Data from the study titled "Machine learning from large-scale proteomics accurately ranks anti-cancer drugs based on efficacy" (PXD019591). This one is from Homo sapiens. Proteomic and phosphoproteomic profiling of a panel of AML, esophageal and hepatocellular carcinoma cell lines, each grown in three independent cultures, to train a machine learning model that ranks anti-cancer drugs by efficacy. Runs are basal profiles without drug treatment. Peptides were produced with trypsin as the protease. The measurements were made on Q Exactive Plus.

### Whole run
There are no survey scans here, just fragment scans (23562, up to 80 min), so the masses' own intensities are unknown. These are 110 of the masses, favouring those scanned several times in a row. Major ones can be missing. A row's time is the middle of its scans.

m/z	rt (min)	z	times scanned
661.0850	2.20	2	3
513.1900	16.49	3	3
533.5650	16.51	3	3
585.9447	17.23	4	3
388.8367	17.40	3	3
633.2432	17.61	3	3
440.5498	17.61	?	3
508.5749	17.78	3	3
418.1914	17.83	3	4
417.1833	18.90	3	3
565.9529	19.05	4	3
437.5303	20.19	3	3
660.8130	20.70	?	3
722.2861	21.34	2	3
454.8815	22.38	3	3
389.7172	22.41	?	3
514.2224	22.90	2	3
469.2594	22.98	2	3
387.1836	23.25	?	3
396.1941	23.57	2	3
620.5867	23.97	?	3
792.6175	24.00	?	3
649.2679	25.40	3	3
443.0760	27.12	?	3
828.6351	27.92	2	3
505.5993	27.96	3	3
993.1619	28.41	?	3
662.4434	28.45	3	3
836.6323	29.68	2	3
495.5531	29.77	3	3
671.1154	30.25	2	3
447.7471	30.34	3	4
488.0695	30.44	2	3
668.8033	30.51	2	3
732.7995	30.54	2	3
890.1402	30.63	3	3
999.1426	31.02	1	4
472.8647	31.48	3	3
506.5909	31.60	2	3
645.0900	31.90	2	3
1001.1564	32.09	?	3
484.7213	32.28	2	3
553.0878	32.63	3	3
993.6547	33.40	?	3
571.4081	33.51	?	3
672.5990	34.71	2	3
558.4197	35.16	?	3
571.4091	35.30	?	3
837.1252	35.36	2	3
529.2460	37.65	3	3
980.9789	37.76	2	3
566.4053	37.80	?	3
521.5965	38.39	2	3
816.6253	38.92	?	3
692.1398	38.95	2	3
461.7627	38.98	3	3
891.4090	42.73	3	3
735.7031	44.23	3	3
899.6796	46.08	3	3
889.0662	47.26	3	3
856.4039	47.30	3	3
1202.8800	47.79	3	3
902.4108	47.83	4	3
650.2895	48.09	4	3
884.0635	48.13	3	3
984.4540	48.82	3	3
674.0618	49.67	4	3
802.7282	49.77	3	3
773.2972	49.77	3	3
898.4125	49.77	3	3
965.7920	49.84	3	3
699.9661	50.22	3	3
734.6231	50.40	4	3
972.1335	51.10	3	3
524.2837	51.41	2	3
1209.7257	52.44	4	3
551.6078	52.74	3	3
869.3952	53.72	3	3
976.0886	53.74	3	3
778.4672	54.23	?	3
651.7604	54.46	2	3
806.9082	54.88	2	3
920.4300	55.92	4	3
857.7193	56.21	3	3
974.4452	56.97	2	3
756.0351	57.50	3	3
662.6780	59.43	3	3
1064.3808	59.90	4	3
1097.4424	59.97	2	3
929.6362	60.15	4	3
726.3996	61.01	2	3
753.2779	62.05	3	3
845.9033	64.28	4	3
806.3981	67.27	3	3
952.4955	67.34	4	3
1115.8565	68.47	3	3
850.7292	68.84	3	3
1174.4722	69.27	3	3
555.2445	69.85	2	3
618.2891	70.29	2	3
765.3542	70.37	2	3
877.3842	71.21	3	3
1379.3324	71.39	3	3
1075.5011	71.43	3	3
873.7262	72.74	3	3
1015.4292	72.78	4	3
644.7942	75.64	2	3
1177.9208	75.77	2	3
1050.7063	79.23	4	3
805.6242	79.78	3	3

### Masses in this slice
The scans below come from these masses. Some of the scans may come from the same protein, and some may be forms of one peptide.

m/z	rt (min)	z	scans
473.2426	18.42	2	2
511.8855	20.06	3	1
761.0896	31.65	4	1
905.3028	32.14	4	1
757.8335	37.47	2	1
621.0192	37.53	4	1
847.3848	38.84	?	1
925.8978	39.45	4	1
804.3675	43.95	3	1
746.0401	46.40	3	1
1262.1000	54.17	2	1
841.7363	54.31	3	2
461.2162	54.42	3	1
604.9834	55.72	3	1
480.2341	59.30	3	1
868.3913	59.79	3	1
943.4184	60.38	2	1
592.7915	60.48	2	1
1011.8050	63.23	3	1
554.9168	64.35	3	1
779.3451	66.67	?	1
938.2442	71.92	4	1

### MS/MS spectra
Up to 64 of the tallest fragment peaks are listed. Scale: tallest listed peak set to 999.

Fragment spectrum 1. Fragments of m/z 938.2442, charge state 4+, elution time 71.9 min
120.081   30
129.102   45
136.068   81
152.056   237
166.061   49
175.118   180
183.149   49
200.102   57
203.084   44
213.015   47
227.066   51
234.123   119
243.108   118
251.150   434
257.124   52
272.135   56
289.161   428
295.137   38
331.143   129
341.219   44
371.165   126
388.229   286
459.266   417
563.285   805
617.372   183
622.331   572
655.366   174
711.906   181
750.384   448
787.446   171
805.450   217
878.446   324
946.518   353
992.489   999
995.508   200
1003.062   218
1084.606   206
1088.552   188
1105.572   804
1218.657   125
Fragment ions:
175.118 y1+
289.161 y2+
388.229 y3+
459.266 y4+
622.331 y5+
750.384 y6+
878.446 y7+
992.489 y8+
1105.572 y9+
1218.657 y10+
251.150 b2+
617.372 b6+
805.450 b8+
995.508 b18++
272.135 y2-NH3+
1088.552 y9-NH3+
787.446 b8-H2O+
1084.606 b11-H3PO4+
655.366 b13-H3PO4++
711.906 b14-H3PO4++
946.518 b18-H3PO4++
1003.062 b19-H3PO4++
200.102 AQ internal
203.084 MA internal
243.108 NQ internal
257.124 QQ internal
331.143 MAQ internal
341.219 QLV internal
371.165 NQQ internal
Sequence: LHPGLVSTPIS[Phospho]PQLVNQQLVMAQLLNQQYAVNR
Reliability: good, 90%
Other possibilities: none found
Protein: DNA-binding protein SATB1 (SATB1, Q01826)

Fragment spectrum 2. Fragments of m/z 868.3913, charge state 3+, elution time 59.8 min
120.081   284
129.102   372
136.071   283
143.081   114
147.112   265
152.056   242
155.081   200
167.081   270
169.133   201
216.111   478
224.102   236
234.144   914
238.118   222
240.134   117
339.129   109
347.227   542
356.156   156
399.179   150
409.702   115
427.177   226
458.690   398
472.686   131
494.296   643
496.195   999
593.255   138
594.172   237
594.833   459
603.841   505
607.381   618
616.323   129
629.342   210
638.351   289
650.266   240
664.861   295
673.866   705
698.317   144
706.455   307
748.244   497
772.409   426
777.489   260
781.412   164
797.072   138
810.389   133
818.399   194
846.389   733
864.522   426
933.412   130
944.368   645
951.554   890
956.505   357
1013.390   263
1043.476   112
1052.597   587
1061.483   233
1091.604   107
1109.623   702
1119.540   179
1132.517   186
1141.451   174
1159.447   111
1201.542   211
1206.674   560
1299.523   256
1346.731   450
Fragment ions:
147.112 y1+
234.144 y2+
347.227 y3+
494.296 y4+
607.381 y5+
706.455 y6+
777.489 y7+
864.522 y8+
951.554 y9+
1052.597 y10+
1109.623 y11+
1206.674 y12+
603.841 y12++
427.177 b4+
594.172 b5+
748.244 b7+
944.368 b9+
472.686 b9++
1159.447 b11+
129.102 y1-H2O+
1091.604 y11-H2O+
594.833 y12-H2O++
638.351 y13-H3PO4++
1346.731 y14-H3PO4+
673.866 y14-H3PO4++
781.412 y16-H3PO4++
956.505 y20-H3PO4++
496.195 b5-H3PO4+
593.255 b6-H3PO4+
650.266 b7-H3PO4+
846.389 b9-H3PO4+
933.412 b10-H3PO4+
1013.390 b10-H2O+
1061.483 b11-H3PO4+
1141.451 b11-H2O+
1132.517 b12-H3PO4+
1299.523 b13-H3PO4+
399.179 a4+
155.081 PG internal
120.081 immonium F
Sequence: SMAHS[Phospho]PGPVSQAS[Phospho]PGTSSAVLFLSK
Reliability: firm, 99%
Other possibilities: none found
Protein: [F-actin]-monooxygenase MICAL1 (MICAL1, Q8TDZ2)

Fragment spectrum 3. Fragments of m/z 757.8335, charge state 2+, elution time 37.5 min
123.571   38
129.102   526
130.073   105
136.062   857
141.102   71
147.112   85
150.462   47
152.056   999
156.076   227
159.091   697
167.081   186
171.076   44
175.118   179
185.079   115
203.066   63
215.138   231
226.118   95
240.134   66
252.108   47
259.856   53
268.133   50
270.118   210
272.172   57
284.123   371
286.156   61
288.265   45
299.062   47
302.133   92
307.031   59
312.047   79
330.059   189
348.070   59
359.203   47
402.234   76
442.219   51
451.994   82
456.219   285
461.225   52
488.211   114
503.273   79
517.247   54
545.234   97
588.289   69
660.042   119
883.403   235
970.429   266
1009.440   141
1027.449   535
Fragment ions:
156.076 y1+
270.118 y2+
456.219 y4+
883.403 y9+
970.429 y10+
1027.449 y11+
203.066 b2+
302.133 b3+
488.211 b4+
545.234 b5+
252.108 y2-H2O+
1009.440 y11-H2O+
284.123 b3-H2O+
159.091 immonium W
Sequence: DSVWGSGGGQQSVNH
Reliability: firm, 99%
Other possibilities: none found
Protein: Programmed cell death protein 4 (PDCD4, Q53EL6)

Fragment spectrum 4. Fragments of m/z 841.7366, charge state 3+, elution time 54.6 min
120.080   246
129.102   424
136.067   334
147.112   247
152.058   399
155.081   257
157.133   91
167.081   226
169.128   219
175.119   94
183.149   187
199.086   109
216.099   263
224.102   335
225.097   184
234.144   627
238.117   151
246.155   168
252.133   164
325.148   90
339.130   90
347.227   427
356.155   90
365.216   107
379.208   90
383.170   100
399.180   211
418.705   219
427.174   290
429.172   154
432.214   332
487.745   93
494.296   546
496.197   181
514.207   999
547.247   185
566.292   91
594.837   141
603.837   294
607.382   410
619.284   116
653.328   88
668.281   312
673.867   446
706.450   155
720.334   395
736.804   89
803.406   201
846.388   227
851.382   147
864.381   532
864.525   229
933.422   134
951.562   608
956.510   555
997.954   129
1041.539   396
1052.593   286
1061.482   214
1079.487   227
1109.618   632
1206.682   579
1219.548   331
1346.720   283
Compared with scan 2, the neutral mass is about 79.96 Da lighter. The peaks in common include scan 2's y5+, y6+, y8+, y9+, y10+, y11+, y12+ and y12++. Shifted by that mass: that scan's b5+ to 514.207, b7+ to 668.281, b11+ to 1079.487.
Fragment ions:
147.112 y1+
234.144 y2+
347.227 y3+
494.296 y4+
607.382 y5+
706.450 y6+
864.525 y8+
951.562 y9+
1052.593 y10+
1109.618 y11+
1206.682 y12+
603.837 y12++
427.174 b4+
514.207 b5+
668.281 b7+
383.170 b8++
1079.487 b11+
129.102 y1-H2O+
594.837 y12-H2O++
1346.720 y14-H3PO4+
673.867 y14-H3PO4++
956.510 y20-H3PO4++
496.197 b5-H2O+
846.388 b9-H2O+
933.422 b10-H2O+
1061.482 b11-H2O+
1219.548 b13-H3PO4+
399.180 a4+
155.081 PG internal
216.099 SQ internal
225.097 HS internal
252.133 PGP internal
566.292 PGPVSQ internal
120.080 immonium F
Sequence: SMAHSPGPVSQAS[Phospho]PGTSSAVLFLSK
Reliability: good, 95%
Other possibilities: none found
Protein: [F-actin]-monooxygenase MICAL1 (MICAL1, Q8TDZ2)

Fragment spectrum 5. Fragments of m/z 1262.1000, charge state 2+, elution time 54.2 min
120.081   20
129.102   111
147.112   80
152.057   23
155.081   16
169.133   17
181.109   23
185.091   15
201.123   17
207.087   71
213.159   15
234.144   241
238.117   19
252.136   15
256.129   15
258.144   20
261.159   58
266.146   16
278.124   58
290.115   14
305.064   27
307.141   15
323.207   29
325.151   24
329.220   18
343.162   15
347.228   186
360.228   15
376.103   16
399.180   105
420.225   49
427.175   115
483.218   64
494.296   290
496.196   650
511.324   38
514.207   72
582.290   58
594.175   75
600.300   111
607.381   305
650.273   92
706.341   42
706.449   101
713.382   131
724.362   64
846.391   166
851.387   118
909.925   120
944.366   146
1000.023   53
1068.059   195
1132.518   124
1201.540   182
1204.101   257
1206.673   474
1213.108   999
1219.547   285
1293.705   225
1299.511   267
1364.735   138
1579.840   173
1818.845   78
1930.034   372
The same neutral mass as scan 4, at another charge and at about the same time. A modification may sit on another residue here, which would move the fragments between the two sites. Shared peaks include that scan's b4+, y1+, y2+, y3+, y4+, y5+, y6+ and y12+.
Fragment ions:
147.112 y1+
234.144 y2+
347.228 y3+
494.296 y4+
607.381 y5+
706.449 y6+
1206.673 y12+
1293.705 y13+
1364.735 y14+
1579.840 y16+
1930.034 y20+
290.115 b3+
427.175 b4+
594.175 b5+
944.366 b9+
129.102 y1-H2O+
329.220 y3-H2O+
1000.023 y21-H3PO4++
496.196 b5-H3PO4+
650.273 b7-H3PO4+
846.391 b9-H3PO4+
1132.518 b12-H3PO4+
1219.547 b13-H3PO4+
1299.511 b13-H2O+
1818.845 b20-H3PO4+
909.925 b20-H3PO4++
399.180 a4+
1213.108 precursor-H3PO4++
155.081 PG internal
185.091 SP internal
201.123 LS internal
213.159 VL internal
238.117 ASP-H2O internal
252.136 PGP internal
256.129 ASP internal
258.144 SAV internal
261.159 LF internal
305.064 HS[Phospho] internal
343.162 SPGT internal
360.228 VLF internal
376.103 AHS[Phospho] internal
120.081 immonium F
Sequence: SMAHS[Phospho]PGPVSQASPGTSSAVLFLSK
Reliability: firm, 99%
Other possibilities: none found
Protein: [F-actin]-monooxygenase MICAL1 (MICAL1, Q8TDZ2)

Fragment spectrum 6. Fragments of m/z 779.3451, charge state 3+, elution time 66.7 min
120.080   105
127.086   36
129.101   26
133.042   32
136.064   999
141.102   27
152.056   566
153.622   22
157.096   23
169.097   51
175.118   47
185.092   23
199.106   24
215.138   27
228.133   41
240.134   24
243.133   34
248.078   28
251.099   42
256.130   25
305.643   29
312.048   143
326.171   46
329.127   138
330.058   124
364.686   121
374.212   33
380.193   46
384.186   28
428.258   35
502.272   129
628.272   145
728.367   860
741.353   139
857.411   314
Fragment ions:
175.118 y1+
374.212 y3+
502.272 y4+
728.367 y6+
364.686 y6++
857.411 y7+
256.130 b3-H2O+
384.186 b4-H2O+
120.080 immonium F
133.042 immonium C(cam)
Sequence: SSVQDFIC[Carbamidomethyl]VS[Phospho]YLEPEQQAR
Reliability: speculative, 35%
Other possibilities: S[Phospho]SVQDFIC[Carbamidomethyl]VSYLEPEQQAR [speculative, 20%]; SSVQDFIC[Carbamidomethyl]VSY[Phospho]LEPEQQAR [speculative, 15%]; SS[Phospho]VQDFIC[Carbamidomethyl]VSYLEPEQQAR [speculative, 15%]
The fragments leave the site open.
Protein: Ras and Rab interactor 3 (RIN3, Q8TB24)

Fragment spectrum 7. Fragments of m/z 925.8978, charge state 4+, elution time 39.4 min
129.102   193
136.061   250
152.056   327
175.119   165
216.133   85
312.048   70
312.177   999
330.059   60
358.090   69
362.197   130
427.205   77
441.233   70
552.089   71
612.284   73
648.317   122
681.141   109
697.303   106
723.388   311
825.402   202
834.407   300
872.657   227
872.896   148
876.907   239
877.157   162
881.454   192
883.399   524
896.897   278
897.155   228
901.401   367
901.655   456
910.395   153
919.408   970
Fragment ions:
175.119 y1+
312.177 y2+
427.205 y3+
723.388 y6+
362.197 y6++
881.454 y8+
441.233 y8++
919.408 y17++
216.133 b2+
910.395 y17-H2O++
883.399 b17-H3PO4++
901.401 precursor-H3PO4++++
901.655 precursor-H3PO4++++ isotope
Sequence: KSS[Phospho]FNVSDVARPEAAGS[Phospho]PPEEGGC[Carbamidomethyl]TEGTPAKDHR
Reliability: speculative, 30%
Other possibilities: KSSFNVS[Phospho]DVARPEAAGS[Phospho]PPEEGGC[Carbamidomethyl]TEGTPAKDHR [speculative, 20%]
The fragments leave the site open.
Protein: Rho GTPase-activating protein 45 (ARHGAP45, Q92619), if the peptide is right

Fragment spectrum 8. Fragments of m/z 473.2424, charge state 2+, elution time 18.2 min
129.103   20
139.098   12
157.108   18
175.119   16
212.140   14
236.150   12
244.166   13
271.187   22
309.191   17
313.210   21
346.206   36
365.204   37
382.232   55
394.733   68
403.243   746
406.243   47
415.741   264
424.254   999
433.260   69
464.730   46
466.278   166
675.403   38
Fragment ions:
175.119 y1+
466.278 y4+
313.210 b2+
157.108 y1-H2O+
346.206 y6-H3PO4++
382.232 b3-H3PO4+
424.254 precursor-H3PO4++
464.730 precursor-NH3++
Sequence: RRS[Phospho]PPPR
Reliability: good, 85%
Other possibilities: none found

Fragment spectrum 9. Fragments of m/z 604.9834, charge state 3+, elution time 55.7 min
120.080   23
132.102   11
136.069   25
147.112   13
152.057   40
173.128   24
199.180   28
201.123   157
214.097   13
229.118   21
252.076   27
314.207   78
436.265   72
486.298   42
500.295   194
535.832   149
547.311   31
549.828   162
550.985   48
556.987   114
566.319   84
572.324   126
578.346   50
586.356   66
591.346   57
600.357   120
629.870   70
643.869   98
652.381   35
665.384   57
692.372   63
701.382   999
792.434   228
Fragment ions:
132.102 y1+
436.265 b8++
500.295 b9++
549.828 b10++
600.357 b11++
643.869 b12++
701.382 b13++
201.123 y2-H3PO4+
314.207 y3-H3PO4+
547.311 b5-NH3+
591.346 b11-H2O++
692.372 b13-H2O++
792.434 b15-H3PO4++
572.324 precursor-H3PO4+++
229.118 DL internal
Sequence: RRPPGPPLQVTSDLS[Phospho]L
Reliability: firm, 98%
Other possibilities: none found
Protein: Isoform 2 of Formin-like protein 1 (FMNL1, O95466-2)

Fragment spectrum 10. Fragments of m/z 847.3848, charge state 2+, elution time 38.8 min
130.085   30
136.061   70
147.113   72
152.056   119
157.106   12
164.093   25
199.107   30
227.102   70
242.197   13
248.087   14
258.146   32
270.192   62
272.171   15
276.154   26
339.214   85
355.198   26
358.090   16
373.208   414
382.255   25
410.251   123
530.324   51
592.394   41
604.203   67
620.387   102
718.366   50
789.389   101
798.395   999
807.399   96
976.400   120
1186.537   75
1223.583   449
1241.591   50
Fragment ions:
147.113 y1+
276.154 y2+
373.208 y3+
976.400 y9+
1186.537 y11+
270.192 b2+
718.366 b6+
130.085 y1-NH3+
258.146 y2-H2O+
355.198 y3-H2O+
339.214 b3-H3PO4+
410.251 b4-H3PO4+
620.387 b6-H3PO4+
1223.583 b12-H3PO4+
242.197 a2+
798.395 precursor-H3PO4++
199.107 PE-CO internal
227.102 PE internal
604.203 PSSC[Carbamidomethyl]GD internal
Sequence: RLS[Phospho]APLPSSC[Carbamidomethyl]GDPEK
Reliability: firm, 99%
Other possibilities: none found
Protein: E3 ubiquitin-protein ligase RNF31 (RNF31, Q96EP0)

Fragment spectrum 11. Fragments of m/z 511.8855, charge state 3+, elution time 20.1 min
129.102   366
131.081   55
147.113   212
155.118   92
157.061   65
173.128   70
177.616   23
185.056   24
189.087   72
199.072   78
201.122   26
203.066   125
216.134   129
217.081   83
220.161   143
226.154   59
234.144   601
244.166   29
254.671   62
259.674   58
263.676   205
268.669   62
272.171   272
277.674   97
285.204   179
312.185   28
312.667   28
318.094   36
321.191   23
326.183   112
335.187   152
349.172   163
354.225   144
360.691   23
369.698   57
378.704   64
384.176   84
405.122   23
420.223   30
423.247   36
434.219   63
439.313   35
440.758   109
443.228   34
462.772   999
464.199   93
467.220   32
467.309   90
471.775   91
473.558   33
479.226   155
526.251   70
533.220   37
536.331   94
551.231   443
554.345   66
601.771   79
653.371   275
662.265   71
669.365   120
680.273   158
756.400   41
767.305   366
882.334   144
Fragment ions:
147.113 y1+
234.144 y2+
349.172 y3+
464.199 y4+
551.231 y5+
680.273 y6+
767.305 y7+
882.334 y8+
285.204 b2+
384.176 b6++
129.102 y1-H2O+
216.134 y2-H2O+
533.220 y5-H2O+
662.265 y6-H2O+
354.225 b3-H3PO4+
177.616 b3-H3PO4++
467.309 b4-H3PO4+
554.345 b5-H3PO4+
277.674 b5-H3PO4++
669.365 b6-H3PO4+
335.187 b6-H3PO4++
756.400 b7-H3PO4+
378.704 b7-H3PO4++
443.228 b8-H3PO4++
601.771 b11-H3PO4++
479.226 precursor-H3PO4+++
173.128 LS-CO internal
185.056 SD-H2O internal
189.087 SE-CO internal
199.072 SE-H2O internal
201.122 LS internal
203.066 SD internal
217.081 SE internal
318.094 SDD internal
405.122 SDDS internal
Sequence: RKS[Phospho]LSDSESDDSK
Reliability: good, 95%
Other possibilities: none found
Protein: Chromobox protein homolog 3 (CBX3, Q13185)

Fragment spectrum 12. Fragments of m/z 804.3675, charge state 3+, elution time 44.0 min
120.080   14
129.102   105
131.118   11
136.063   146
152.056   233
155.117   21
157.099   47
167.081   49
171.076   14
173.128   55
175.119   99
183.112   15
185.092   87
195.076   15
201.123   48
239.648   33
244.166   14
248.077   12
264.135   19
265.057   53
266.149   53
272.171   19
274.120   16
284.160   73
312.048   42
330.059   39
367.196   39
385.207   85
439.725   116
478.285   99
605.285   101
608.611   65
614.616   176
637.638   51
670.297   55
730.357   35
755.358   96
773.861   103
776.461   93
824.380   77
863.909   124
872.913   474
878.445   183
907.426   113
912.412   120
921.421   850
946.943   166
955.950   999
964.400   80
Fragment ions:
175.119 y1+
478.285 y3+
239.648 y3++
878.445 y7+
439.725 y7++
730.357 y12++
773.861 y13++
824.380 y14++
872.913 y15++
201.123 b2+
863.909 y15-H2O++
907.426 y16-H3PO4++
955.950 y17-H3PO4++
183.112 b2-H2O+
284.160 b3-H2O+
385.207 b4-H2O+
173.128 a2+
265.057 PS[Phospho] internal
120.080 immonium F
Sequence: LSTTPS[Phospho]PTSSLHEDGVEDFRR
Reliability: firm, 98%
Other possibilities: none found
Protein: TOX high mobility group box family member 4 (TOX4, O94842)

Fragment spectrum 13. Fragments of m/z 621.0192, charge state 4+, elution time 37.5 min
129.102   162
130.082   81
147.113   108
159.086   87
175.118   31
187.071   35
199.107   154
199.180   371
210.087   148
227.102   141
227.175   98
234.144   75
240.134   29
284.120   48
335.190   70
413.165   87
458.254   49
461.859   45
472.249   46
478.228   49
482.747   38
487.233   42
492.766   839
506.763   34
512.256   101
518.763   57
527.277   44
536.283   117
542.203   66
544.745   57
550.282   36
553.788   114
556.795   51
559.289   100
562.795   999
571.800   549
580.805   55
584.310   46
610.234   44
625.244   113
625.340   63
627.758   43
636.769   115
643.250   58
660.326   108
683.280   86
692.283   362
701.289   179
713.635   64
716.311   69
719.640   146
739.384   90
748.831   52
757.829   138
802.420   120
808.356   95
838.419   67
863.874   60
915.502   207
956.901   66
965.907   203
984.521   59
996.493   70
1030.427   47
Fragment ions:
147.113 y1+
234.144 y2+
335.190 y3+
472.249 y4+
487.233 y8++
544.745 y9++
227.175 b2+
129.102 y1-H2O+
478.228 y8-H2O++
636.769 y11-H3PO4++
701.289 y12-H3PO4++
757.829 y13-H3PO4++
808.356 y14-H3PO4++
965.907 y17-H3PO4++
1030.427 y18-H3PO4++
199.180 a2+
413.165 PEGE internal
Sequence: LLPEGEETLES[Phospho]DDEKDEHTSK
Reliability: firm, 99%
Other possibilities: none found
Protein: UPF0690 protein C1orf52 (C1orf52, Q8N6N3)

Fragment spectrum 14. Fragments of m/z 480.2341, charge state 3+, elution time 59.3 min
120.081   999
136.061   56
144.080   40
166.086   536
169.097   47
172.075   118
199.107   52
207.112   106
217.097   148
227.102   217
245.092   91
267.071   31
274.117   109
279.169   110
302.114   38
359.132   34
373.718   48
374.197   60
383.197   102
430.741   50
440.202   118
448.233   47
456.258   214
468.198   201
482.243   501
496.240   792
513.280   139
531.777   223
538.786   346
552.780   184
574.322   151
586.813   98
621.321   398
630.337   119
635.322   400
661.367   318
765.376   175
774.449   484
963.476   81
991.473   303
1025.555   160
Fragment ions:
166.086 y1+
279.169 y2+
661.367 y5+
774.449 y6+
456.258 y7++
1025.555 y9+
513.280 y9++
586.813 y10++
267.071 b2+
621.321 y11-H3PO4++
169.097 b2-H3PO4+
531.777 b10-H3PO4++
199.107 PE-CO internal
227.102 PE internal
120.081 immonium F
Sequence: VS[Phospho]FGGHLRPELF
Reliability: firm, 99%
Other possibilities: none found
Protein: Proliferation marker protein Ki-67 (MKI67, P46013)

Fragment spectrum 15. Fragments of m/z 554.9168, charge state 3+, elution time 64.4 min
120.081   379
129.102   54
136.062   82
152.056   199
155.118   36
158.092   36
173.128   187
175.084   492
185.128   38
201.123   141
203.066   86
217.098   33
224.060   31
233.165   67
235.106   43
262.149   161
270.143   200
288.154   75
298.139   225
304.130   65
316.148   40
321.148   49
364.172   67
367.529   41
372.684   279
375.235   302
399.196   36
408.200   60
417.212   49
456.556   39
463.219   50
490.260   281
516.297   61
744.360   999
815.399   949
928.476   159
Fragment ions:
262.149 y2+
375.235 y3+
490.260 y4+
203.066 b2+
316.148 b3+
463.219 b4+
158.092 y1-NH3+
744.360 y7-H3PO4+
372.684 y7-H3PO4++
815.399 y8-H3PO4+
408.200 y8-H3PO4++
928.476 y9-H3PO4+
298.139 b3-H2O+
288.154 a3+
173.128 SL-CO internal
185.128 LA internal
201.123 SL internal
217.098 FS-H2O internal
235.106 FS internal
120.081 immonium F
Sequence: DSLFSSLAGS[Phospho]QDLSR
Reliability: firm, 99%
Other possibilities: none found
Protein: Rho guanine nucleotide exchange factor 18 (ARHGEF18, Q6ZSZ5)

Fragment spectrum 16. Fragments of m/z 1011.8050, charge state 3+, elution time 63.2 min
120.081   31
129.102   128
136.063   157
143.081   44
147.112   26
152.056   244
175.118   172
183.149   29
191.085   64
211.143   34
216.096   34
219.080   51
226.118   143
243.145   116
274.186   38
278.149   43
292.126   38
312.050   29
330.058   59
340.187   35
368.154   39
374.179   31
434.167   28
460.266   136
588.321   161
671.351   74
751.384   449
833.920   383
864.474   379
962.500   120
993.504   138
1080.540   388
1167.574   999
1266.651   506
Fragment ions:
175.118 y1+
274.186 y2+
460.266 y3+
588.321 y4+
751.384 y5+
864.474 y6+
993.504 y7+
1080.540 y8+
1167.574 y9+
1266.651 y10+
219.080 b2+
671.351 b6+
191.085 a2+
183.149 PL-CO internal
211.143 PL internal
216.096 TN internal
243.145 NK internal
292.126 YQ internal
340.187 PLE internal
Sequence: SMNKPLEQQVS[Phospho]TNTEVSSEIYQWVR
Reliability: fair, 70%
Other possibilities: SMNKPLEQQVST[Phospho]NTEVSSEIYQWVR [speculative, 20%]; SMNKPLEQQVSTNT[Phospho]EVSSEIYQWVR [speculative, 5%]
The fragments leave the site open.
Protein: DNA-binding protein SATB1 (SATB1, Q01826)

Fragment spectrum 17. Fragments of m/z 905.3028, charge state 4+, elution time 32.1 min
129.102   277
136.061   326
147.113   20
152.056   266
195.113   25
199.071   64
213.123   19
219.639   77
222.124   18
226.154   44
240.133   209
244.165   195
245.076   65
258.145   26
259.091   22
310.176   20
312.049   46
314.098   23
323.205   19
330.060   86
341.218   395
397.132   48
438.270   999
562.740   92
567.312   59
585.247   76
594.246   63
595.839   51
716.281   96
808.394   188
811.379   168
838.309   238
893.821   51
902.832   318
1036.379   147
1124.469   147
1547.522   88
Fragment ions:
147.113 y1+
244.165 y2+
341.218 y3+
438.270 y4+
219.639 y4++
567.312 y5+
811.379 y7+
258.145 b2+
585.247 b5+
594.246 b10++
716.281 b12++
838.309 b14++
902.832 b15++
129.102 y1-H2O+
226.154 y2-H2O+
323.205 y3-H2O+
1124.469 y10-H3PO4+
562.740 y10-H3PO4++
240.133 b2-H2O+
893.821 b15-H2O++
195.113 PP internal
245.076 DE internal
259.091 EE internal
Sequence: KEPDDSRDEDEDEDES[Phospho]S[Phospho]EEDS[Phospho]EDEEPPPK
Reliability: good, 85%
Other possibilities: none found
Protein: Heterochromatin protein 1-binding protein 3 (HP1BP3, Q5SSJ5)

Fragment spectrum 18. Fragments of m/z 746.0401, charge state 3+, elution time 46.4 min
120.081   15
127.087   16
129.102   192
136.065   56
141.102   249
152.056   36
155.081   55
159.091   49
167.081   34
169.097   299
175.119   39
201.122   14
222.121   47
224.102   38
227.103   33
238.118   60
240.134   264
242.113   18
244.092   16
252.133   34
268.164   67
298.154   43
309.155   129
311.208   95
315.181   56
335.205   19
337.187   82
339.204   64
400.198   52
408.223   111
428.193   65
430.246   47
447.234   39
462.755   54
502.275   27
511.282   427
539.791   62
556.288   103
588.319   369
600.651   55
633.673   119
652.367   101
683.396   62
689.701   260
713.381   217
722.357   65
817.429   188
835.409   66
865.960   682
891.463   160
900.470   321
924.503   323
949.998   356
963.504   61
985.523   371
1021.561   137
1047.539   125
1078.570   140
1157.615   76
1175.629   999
Fragment ions:
430.246 y3+
683.396 y5+
924.503 y8+
462.755 y8++
1021.561 y9+
511.282 y9++
1078.570 y10+
539.791 y10++
1175.629 y11+
588.319 y11++
652.367 y12++
817.429 y15++
865.960 y16++
722.357 y20+++
169.097 b2+
240.134 b3+
339.204 b4+
129.102 y1-H2O+
315.181 y2-H2O+
502.275 y9-H2O++
1157.615 y11-H2O+
900.470 y17-H3PO4++
949.998 y18-H3PO4++
985.523 y19-H3PO4++
222.121 b3-H2O+
408.223 b5-H3PO4+
835.409 b9-H3PO4+
963.504 b10-H3PO4+
141.102 a2+
311.208 a4+
713.381 precursor-H3PO4+++
127.087 PG-CO internal
155.081 PG internal
224.102 PGS-H2O internal
242.113 PGS internal
252.133 PGP internal
268.164 PAV internal
309.155 GPPG internal
428.193 PGSW internal
556.288 PGSWK internal
159.091 immonium W
Sequence: APAVS[Phospho]PGSWKPGPPGSPRPWK
Reliability: firm, 99%
Other possibilities: none found
Protein: Chromosome alignment-maintaining phosphoprotein 1 (CHAMP1, Q96JM3)

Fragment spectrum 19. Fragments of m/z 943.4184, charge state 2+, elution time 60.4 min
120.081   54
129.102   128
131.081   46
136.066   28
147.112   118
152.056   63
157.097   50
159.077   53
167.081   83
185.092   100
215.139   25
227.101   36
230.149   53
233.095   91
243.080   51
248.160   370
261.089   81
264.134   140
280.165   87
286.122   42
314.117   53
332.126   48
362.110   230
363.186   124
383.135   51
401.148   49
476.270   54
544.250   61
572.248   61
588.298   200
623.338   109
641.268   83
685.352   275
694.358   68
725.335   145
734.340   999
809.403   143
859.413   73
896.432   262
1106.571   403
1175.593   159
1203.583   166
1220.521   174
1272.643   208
Fragment ions:
147.112 y1+
248.160 y2+
363.186 y3+
476.270 y4+
623.338 y5+
809.403 y7+
896.432 y8+
1106.571 y10+
734.340 y13++
261.089 b2+
332.126 b3+
129.102 y1-H2O+
230.149 y2-H2O+
1175.593 y11-H3PO4+
588.298 y11-H3PO4++
1272.643 y12-H3PO4+
685.352 y13-H3PO4++
725.335 y13-H2O++
243.080 b2-H2O+
314.117 b3-H2O+
401.148 b4-H2O+
233.095 a2+
131.081 AS-CO internal
157.097 SP-CO internal
159.077 AS internal
167.081 SP-H2O internal
185.092 SP internal
362.110 PPS[Phospho] internal
572.248 PPS[Phospho]PL internal
120.081 immonium F
Sequence: EMASPPS[Phospho]PLSGEFLDTK
Reliability: firm, 99%
Other possibilities: none found
Protein: Leukocyte immunoglobulin-like receptor subfamily B member 4 (LILRB4, Q8NHJ6) (or a close relative)

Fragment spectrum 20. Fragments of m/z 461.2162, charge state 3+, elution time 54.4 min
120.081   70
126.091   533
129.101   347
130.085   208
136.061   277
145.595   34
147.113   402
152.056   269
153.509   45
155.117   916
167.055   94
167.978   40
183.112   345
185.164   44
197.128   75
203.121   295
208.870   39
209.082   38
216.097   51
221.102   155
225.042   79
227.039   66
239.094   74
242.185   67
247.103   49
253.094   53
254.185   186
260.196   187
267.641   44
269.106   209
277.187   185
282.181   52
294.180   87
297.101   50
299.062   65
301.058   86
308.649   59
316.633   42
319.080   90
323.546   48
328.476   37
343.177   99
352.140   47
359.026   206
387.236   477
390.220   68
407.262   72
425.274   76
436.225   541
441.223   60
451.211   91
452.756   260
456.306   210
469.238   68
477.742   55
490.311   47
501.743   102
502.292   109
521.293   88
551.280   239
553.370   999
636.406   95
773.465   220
Fragment ions:
147.113 y1+
260.196 y2+
553.370 y5+
277.187 y5++
436.225 y7++
501.743 y8++
551.280 y9++
129.101 y1-H2O+
130.085 y1-NH3+
242.185 y2-H2O+
636.406 y6-H3PO4+
773.465 y7-H3PO4+
387.236 y7-H3PO4++
452.756 y8-H3PO4++
502.292 y9-H3PO4++
183.112 b2-H3PO4+
282.181 b3-H3PO4+
253.094 a2+
197.128 PV internal
269.106 MH internal
294.180 PPV internal
319.080 HT[Phospho] internal
407.262 PPVL internal
Sequence: S[Phospho]LVMHT[Phospho]PPVLK
Reliability: firm, 99%
Other possibilities: none found
Protein: Proliferation marker protein Ki-67 (MKI67, P46013)

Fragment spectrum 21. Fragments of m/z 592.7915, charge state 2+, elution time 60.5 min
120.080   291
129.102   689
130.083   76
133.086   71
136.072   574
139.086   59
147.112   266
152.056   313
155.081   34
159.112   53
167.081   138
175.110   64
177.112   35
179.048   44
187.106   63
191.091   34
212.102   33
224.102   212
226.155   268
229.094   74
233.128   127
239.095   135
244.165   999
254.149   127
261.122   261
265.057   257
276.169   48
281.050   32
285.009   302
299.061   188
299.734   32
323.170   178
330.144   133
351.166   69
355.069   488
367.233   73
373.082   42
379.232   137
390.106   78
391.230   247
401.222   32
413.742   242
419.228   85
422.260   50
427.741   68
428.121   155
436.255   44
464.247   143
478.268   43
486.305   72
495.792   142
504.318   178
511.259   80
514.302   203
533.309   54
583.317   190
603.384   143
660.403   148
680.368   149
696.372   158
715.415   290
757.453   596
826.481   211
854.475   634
Fragment ions:
147.112 y1+
244.165 y2+
391.230 y3+
504.318 y4+
603.384 y5+
660.403 y6+
757.453 y7+
379.232 y7++
511.259 y9++
261.122 b2+
428.121 b3+
129.102 y1-H2O+
226.155 y2-H2O+
486.305 y4-H2O+
826.481 y8-H3PO4+
413.742 y8-H3PO4++
330.144 b3-H3PO4+
696.372 b7-H3PO4+
233.128 a2+
254.149 PGV internal
367.233 PGVL internal
514.302 PGVLF internal
120.080 immonium F
Sequence: YPS[Phospho]PGVLFPK
Reliability: firm, 99%
Other possibilities: none found
Protein: Heterochromatin protein 1-binding protein 3 (HP1BP3, Q5SSJ5)

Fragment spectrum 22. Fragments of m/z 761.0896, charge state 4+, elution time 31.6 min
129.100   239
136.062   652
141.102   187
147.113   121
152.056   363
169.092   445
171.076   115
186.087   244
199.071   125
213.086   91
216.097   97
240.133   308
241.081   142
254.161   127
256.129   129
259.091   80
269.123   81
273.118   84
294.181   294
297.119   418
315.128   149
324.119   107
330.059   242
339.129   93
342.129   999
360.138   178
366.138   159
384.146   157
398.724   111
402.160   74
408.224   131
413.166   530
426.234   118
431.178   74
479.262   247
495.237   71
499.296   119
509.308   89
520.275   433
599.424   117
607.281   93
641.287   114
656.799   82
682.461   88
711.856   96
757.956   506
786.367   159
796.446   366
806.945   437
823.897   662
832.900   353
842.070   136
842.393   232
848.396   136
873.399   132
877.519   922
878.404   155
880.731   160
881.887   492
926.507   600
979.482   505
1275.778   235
Fragment ions:
147.113 y1+
294.181 y2+
520.275 y4+
881.887 y16++
880.731 y25+++
315.128 b3+
402.160 b4+
129.100 y1-H2O+
832.900 y16-H3PO4++
297.119 b3-H2O+
384.146 b4-H2O+
Sequence: EGQSPASQAGTQHPPAQATAHSQSS[Phospho]PEFK
Reliability: tentative, 50%
Other possibilities: EGQSPASQAGTQHPPAQATAHSQS[Phospho]SPEFK [speculative, 15%]; EGQSPASQAGTQHPPAQAT[Phospho]AHSQSSPEFK [speculative, 15%]; EGQSPASQAGTQHPPAQATAHS[Phospho]QSSPEFK [speculative, 10%]
The fragments leave the site open.
Protein: Ras and Rab interactor 3 (RIN3, Q8TB24)

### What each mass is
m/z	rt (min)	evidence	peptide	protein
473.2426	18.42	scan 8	RRS[Phospho]PPPR	-
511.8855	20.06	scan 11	RKS[Phospho]LSDSESDDSK	CBX3
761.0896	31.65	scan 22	EGQSPASQAGTQHPPAQATAHSQSS[Phospho]PEFK (site uncertain)	RIN3
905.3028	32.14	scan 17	KEPDDSRDEDEDEDES[Phospho]S[Phospho]EEDS[Phospho]EDEEPPPK	HP1BP3
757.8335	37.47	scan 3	DSVWGSGGGQQSVNH	PDCD4
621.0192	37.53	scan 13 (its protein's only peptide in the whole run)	LLPEGEETLES[Phospho]DDEKDEHTSK	C1orf52 (rests on one peptide)
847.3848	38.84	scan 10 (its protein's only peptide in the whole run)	RLS[Phospho]APLPSSC[Carbamidomethyl]GDPEK	RNF31 (rests on one peptide)
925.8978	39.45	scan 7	KSS[Phospho]FNVSDVARPEAAGS[Phospho]PPEEGGC[Carbamidomethyl]TEGTPAKDHR (only a guess)	ARHGAP45, if the peptide is right
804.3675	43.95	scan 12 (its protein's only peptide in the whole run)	LSTTPS[Phospho]PTSSLHEDGVEDFRR	TOX4 (rests on one peptide)
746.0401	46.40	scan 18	APAVS[Phospho]PGSWKPGPPGSPRPWK	CHAMP1
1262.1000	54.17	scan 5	SMAHS[Phospho]PGPVSQASPGTSSAVLFLSK	MICAL1
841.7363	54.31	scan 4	SMAHSPGPVSQAS[Phospho]PGTSSAVLFLSK	MICAL1
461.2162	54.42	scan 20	S[Phospho]LVMHT[Phospho]PPVLK	MKI67
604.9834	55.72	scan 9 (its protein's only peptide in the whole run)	RRPPGPPLQVTSDLS[Phospho]L	FMNL1 (rests on one peptide)
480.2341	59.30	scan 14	VS[Phospho]FGGHLRPELF	MKI67
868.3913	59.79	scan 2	SMAHS[Phospho]PGPVSQAS[Phospho]PGTSSAVLFLSK	MICAL1
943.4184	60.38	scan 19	EMASPPS[Phospho]PLSGEFLDTK	LILRB4 (or a close relative)
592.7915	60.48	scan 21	YPS[Phospho]PGVLFPK	HP1BP3
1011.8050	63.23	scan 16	SMNKPLEQQVS[Phospho]TNTEVSSEIYQWVR (site uncertain)	SATB1
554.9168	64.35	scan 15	DSLFSSLAGS[Phospho]QDLSR	ARHGEF18
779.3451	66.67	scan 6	SSVQDFIC[Carbamidomethyl]VS[Phospho]YLEPEQQAR (site uncertain)	RIN3
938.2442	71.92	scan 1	LHPGLVSTPIS[Phospho]PQLVNQQLVMAQLLNQQYAVNR	SATB1

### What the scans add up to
- Scans 1 and 16: 2 peptides of DNA-binding protein SATB1 (SATB1, Q01826). These scans cover residues 303-335 and 356-380 of its 763 residues.
- Scans 6 and 22: 2 peptides of Ras and Rab interactor 3 (RIN3, Q8TB24). These scans cover residues 500-528 and 874-892 of its 985 residues.
- Scans 14 and 20: 2 peptides of Proliferation marker protein Ki-67 (MKI67, P46013). These scans cover residues 506-517 and 538-548 of its 3256 residues.
- Scans 17 and 21: 2 peptides of Heterochromatin protein 1-binding protein 3 (HP1BP3, Q5SSJ5). These scans cover residues 416-454 of its 553 residues.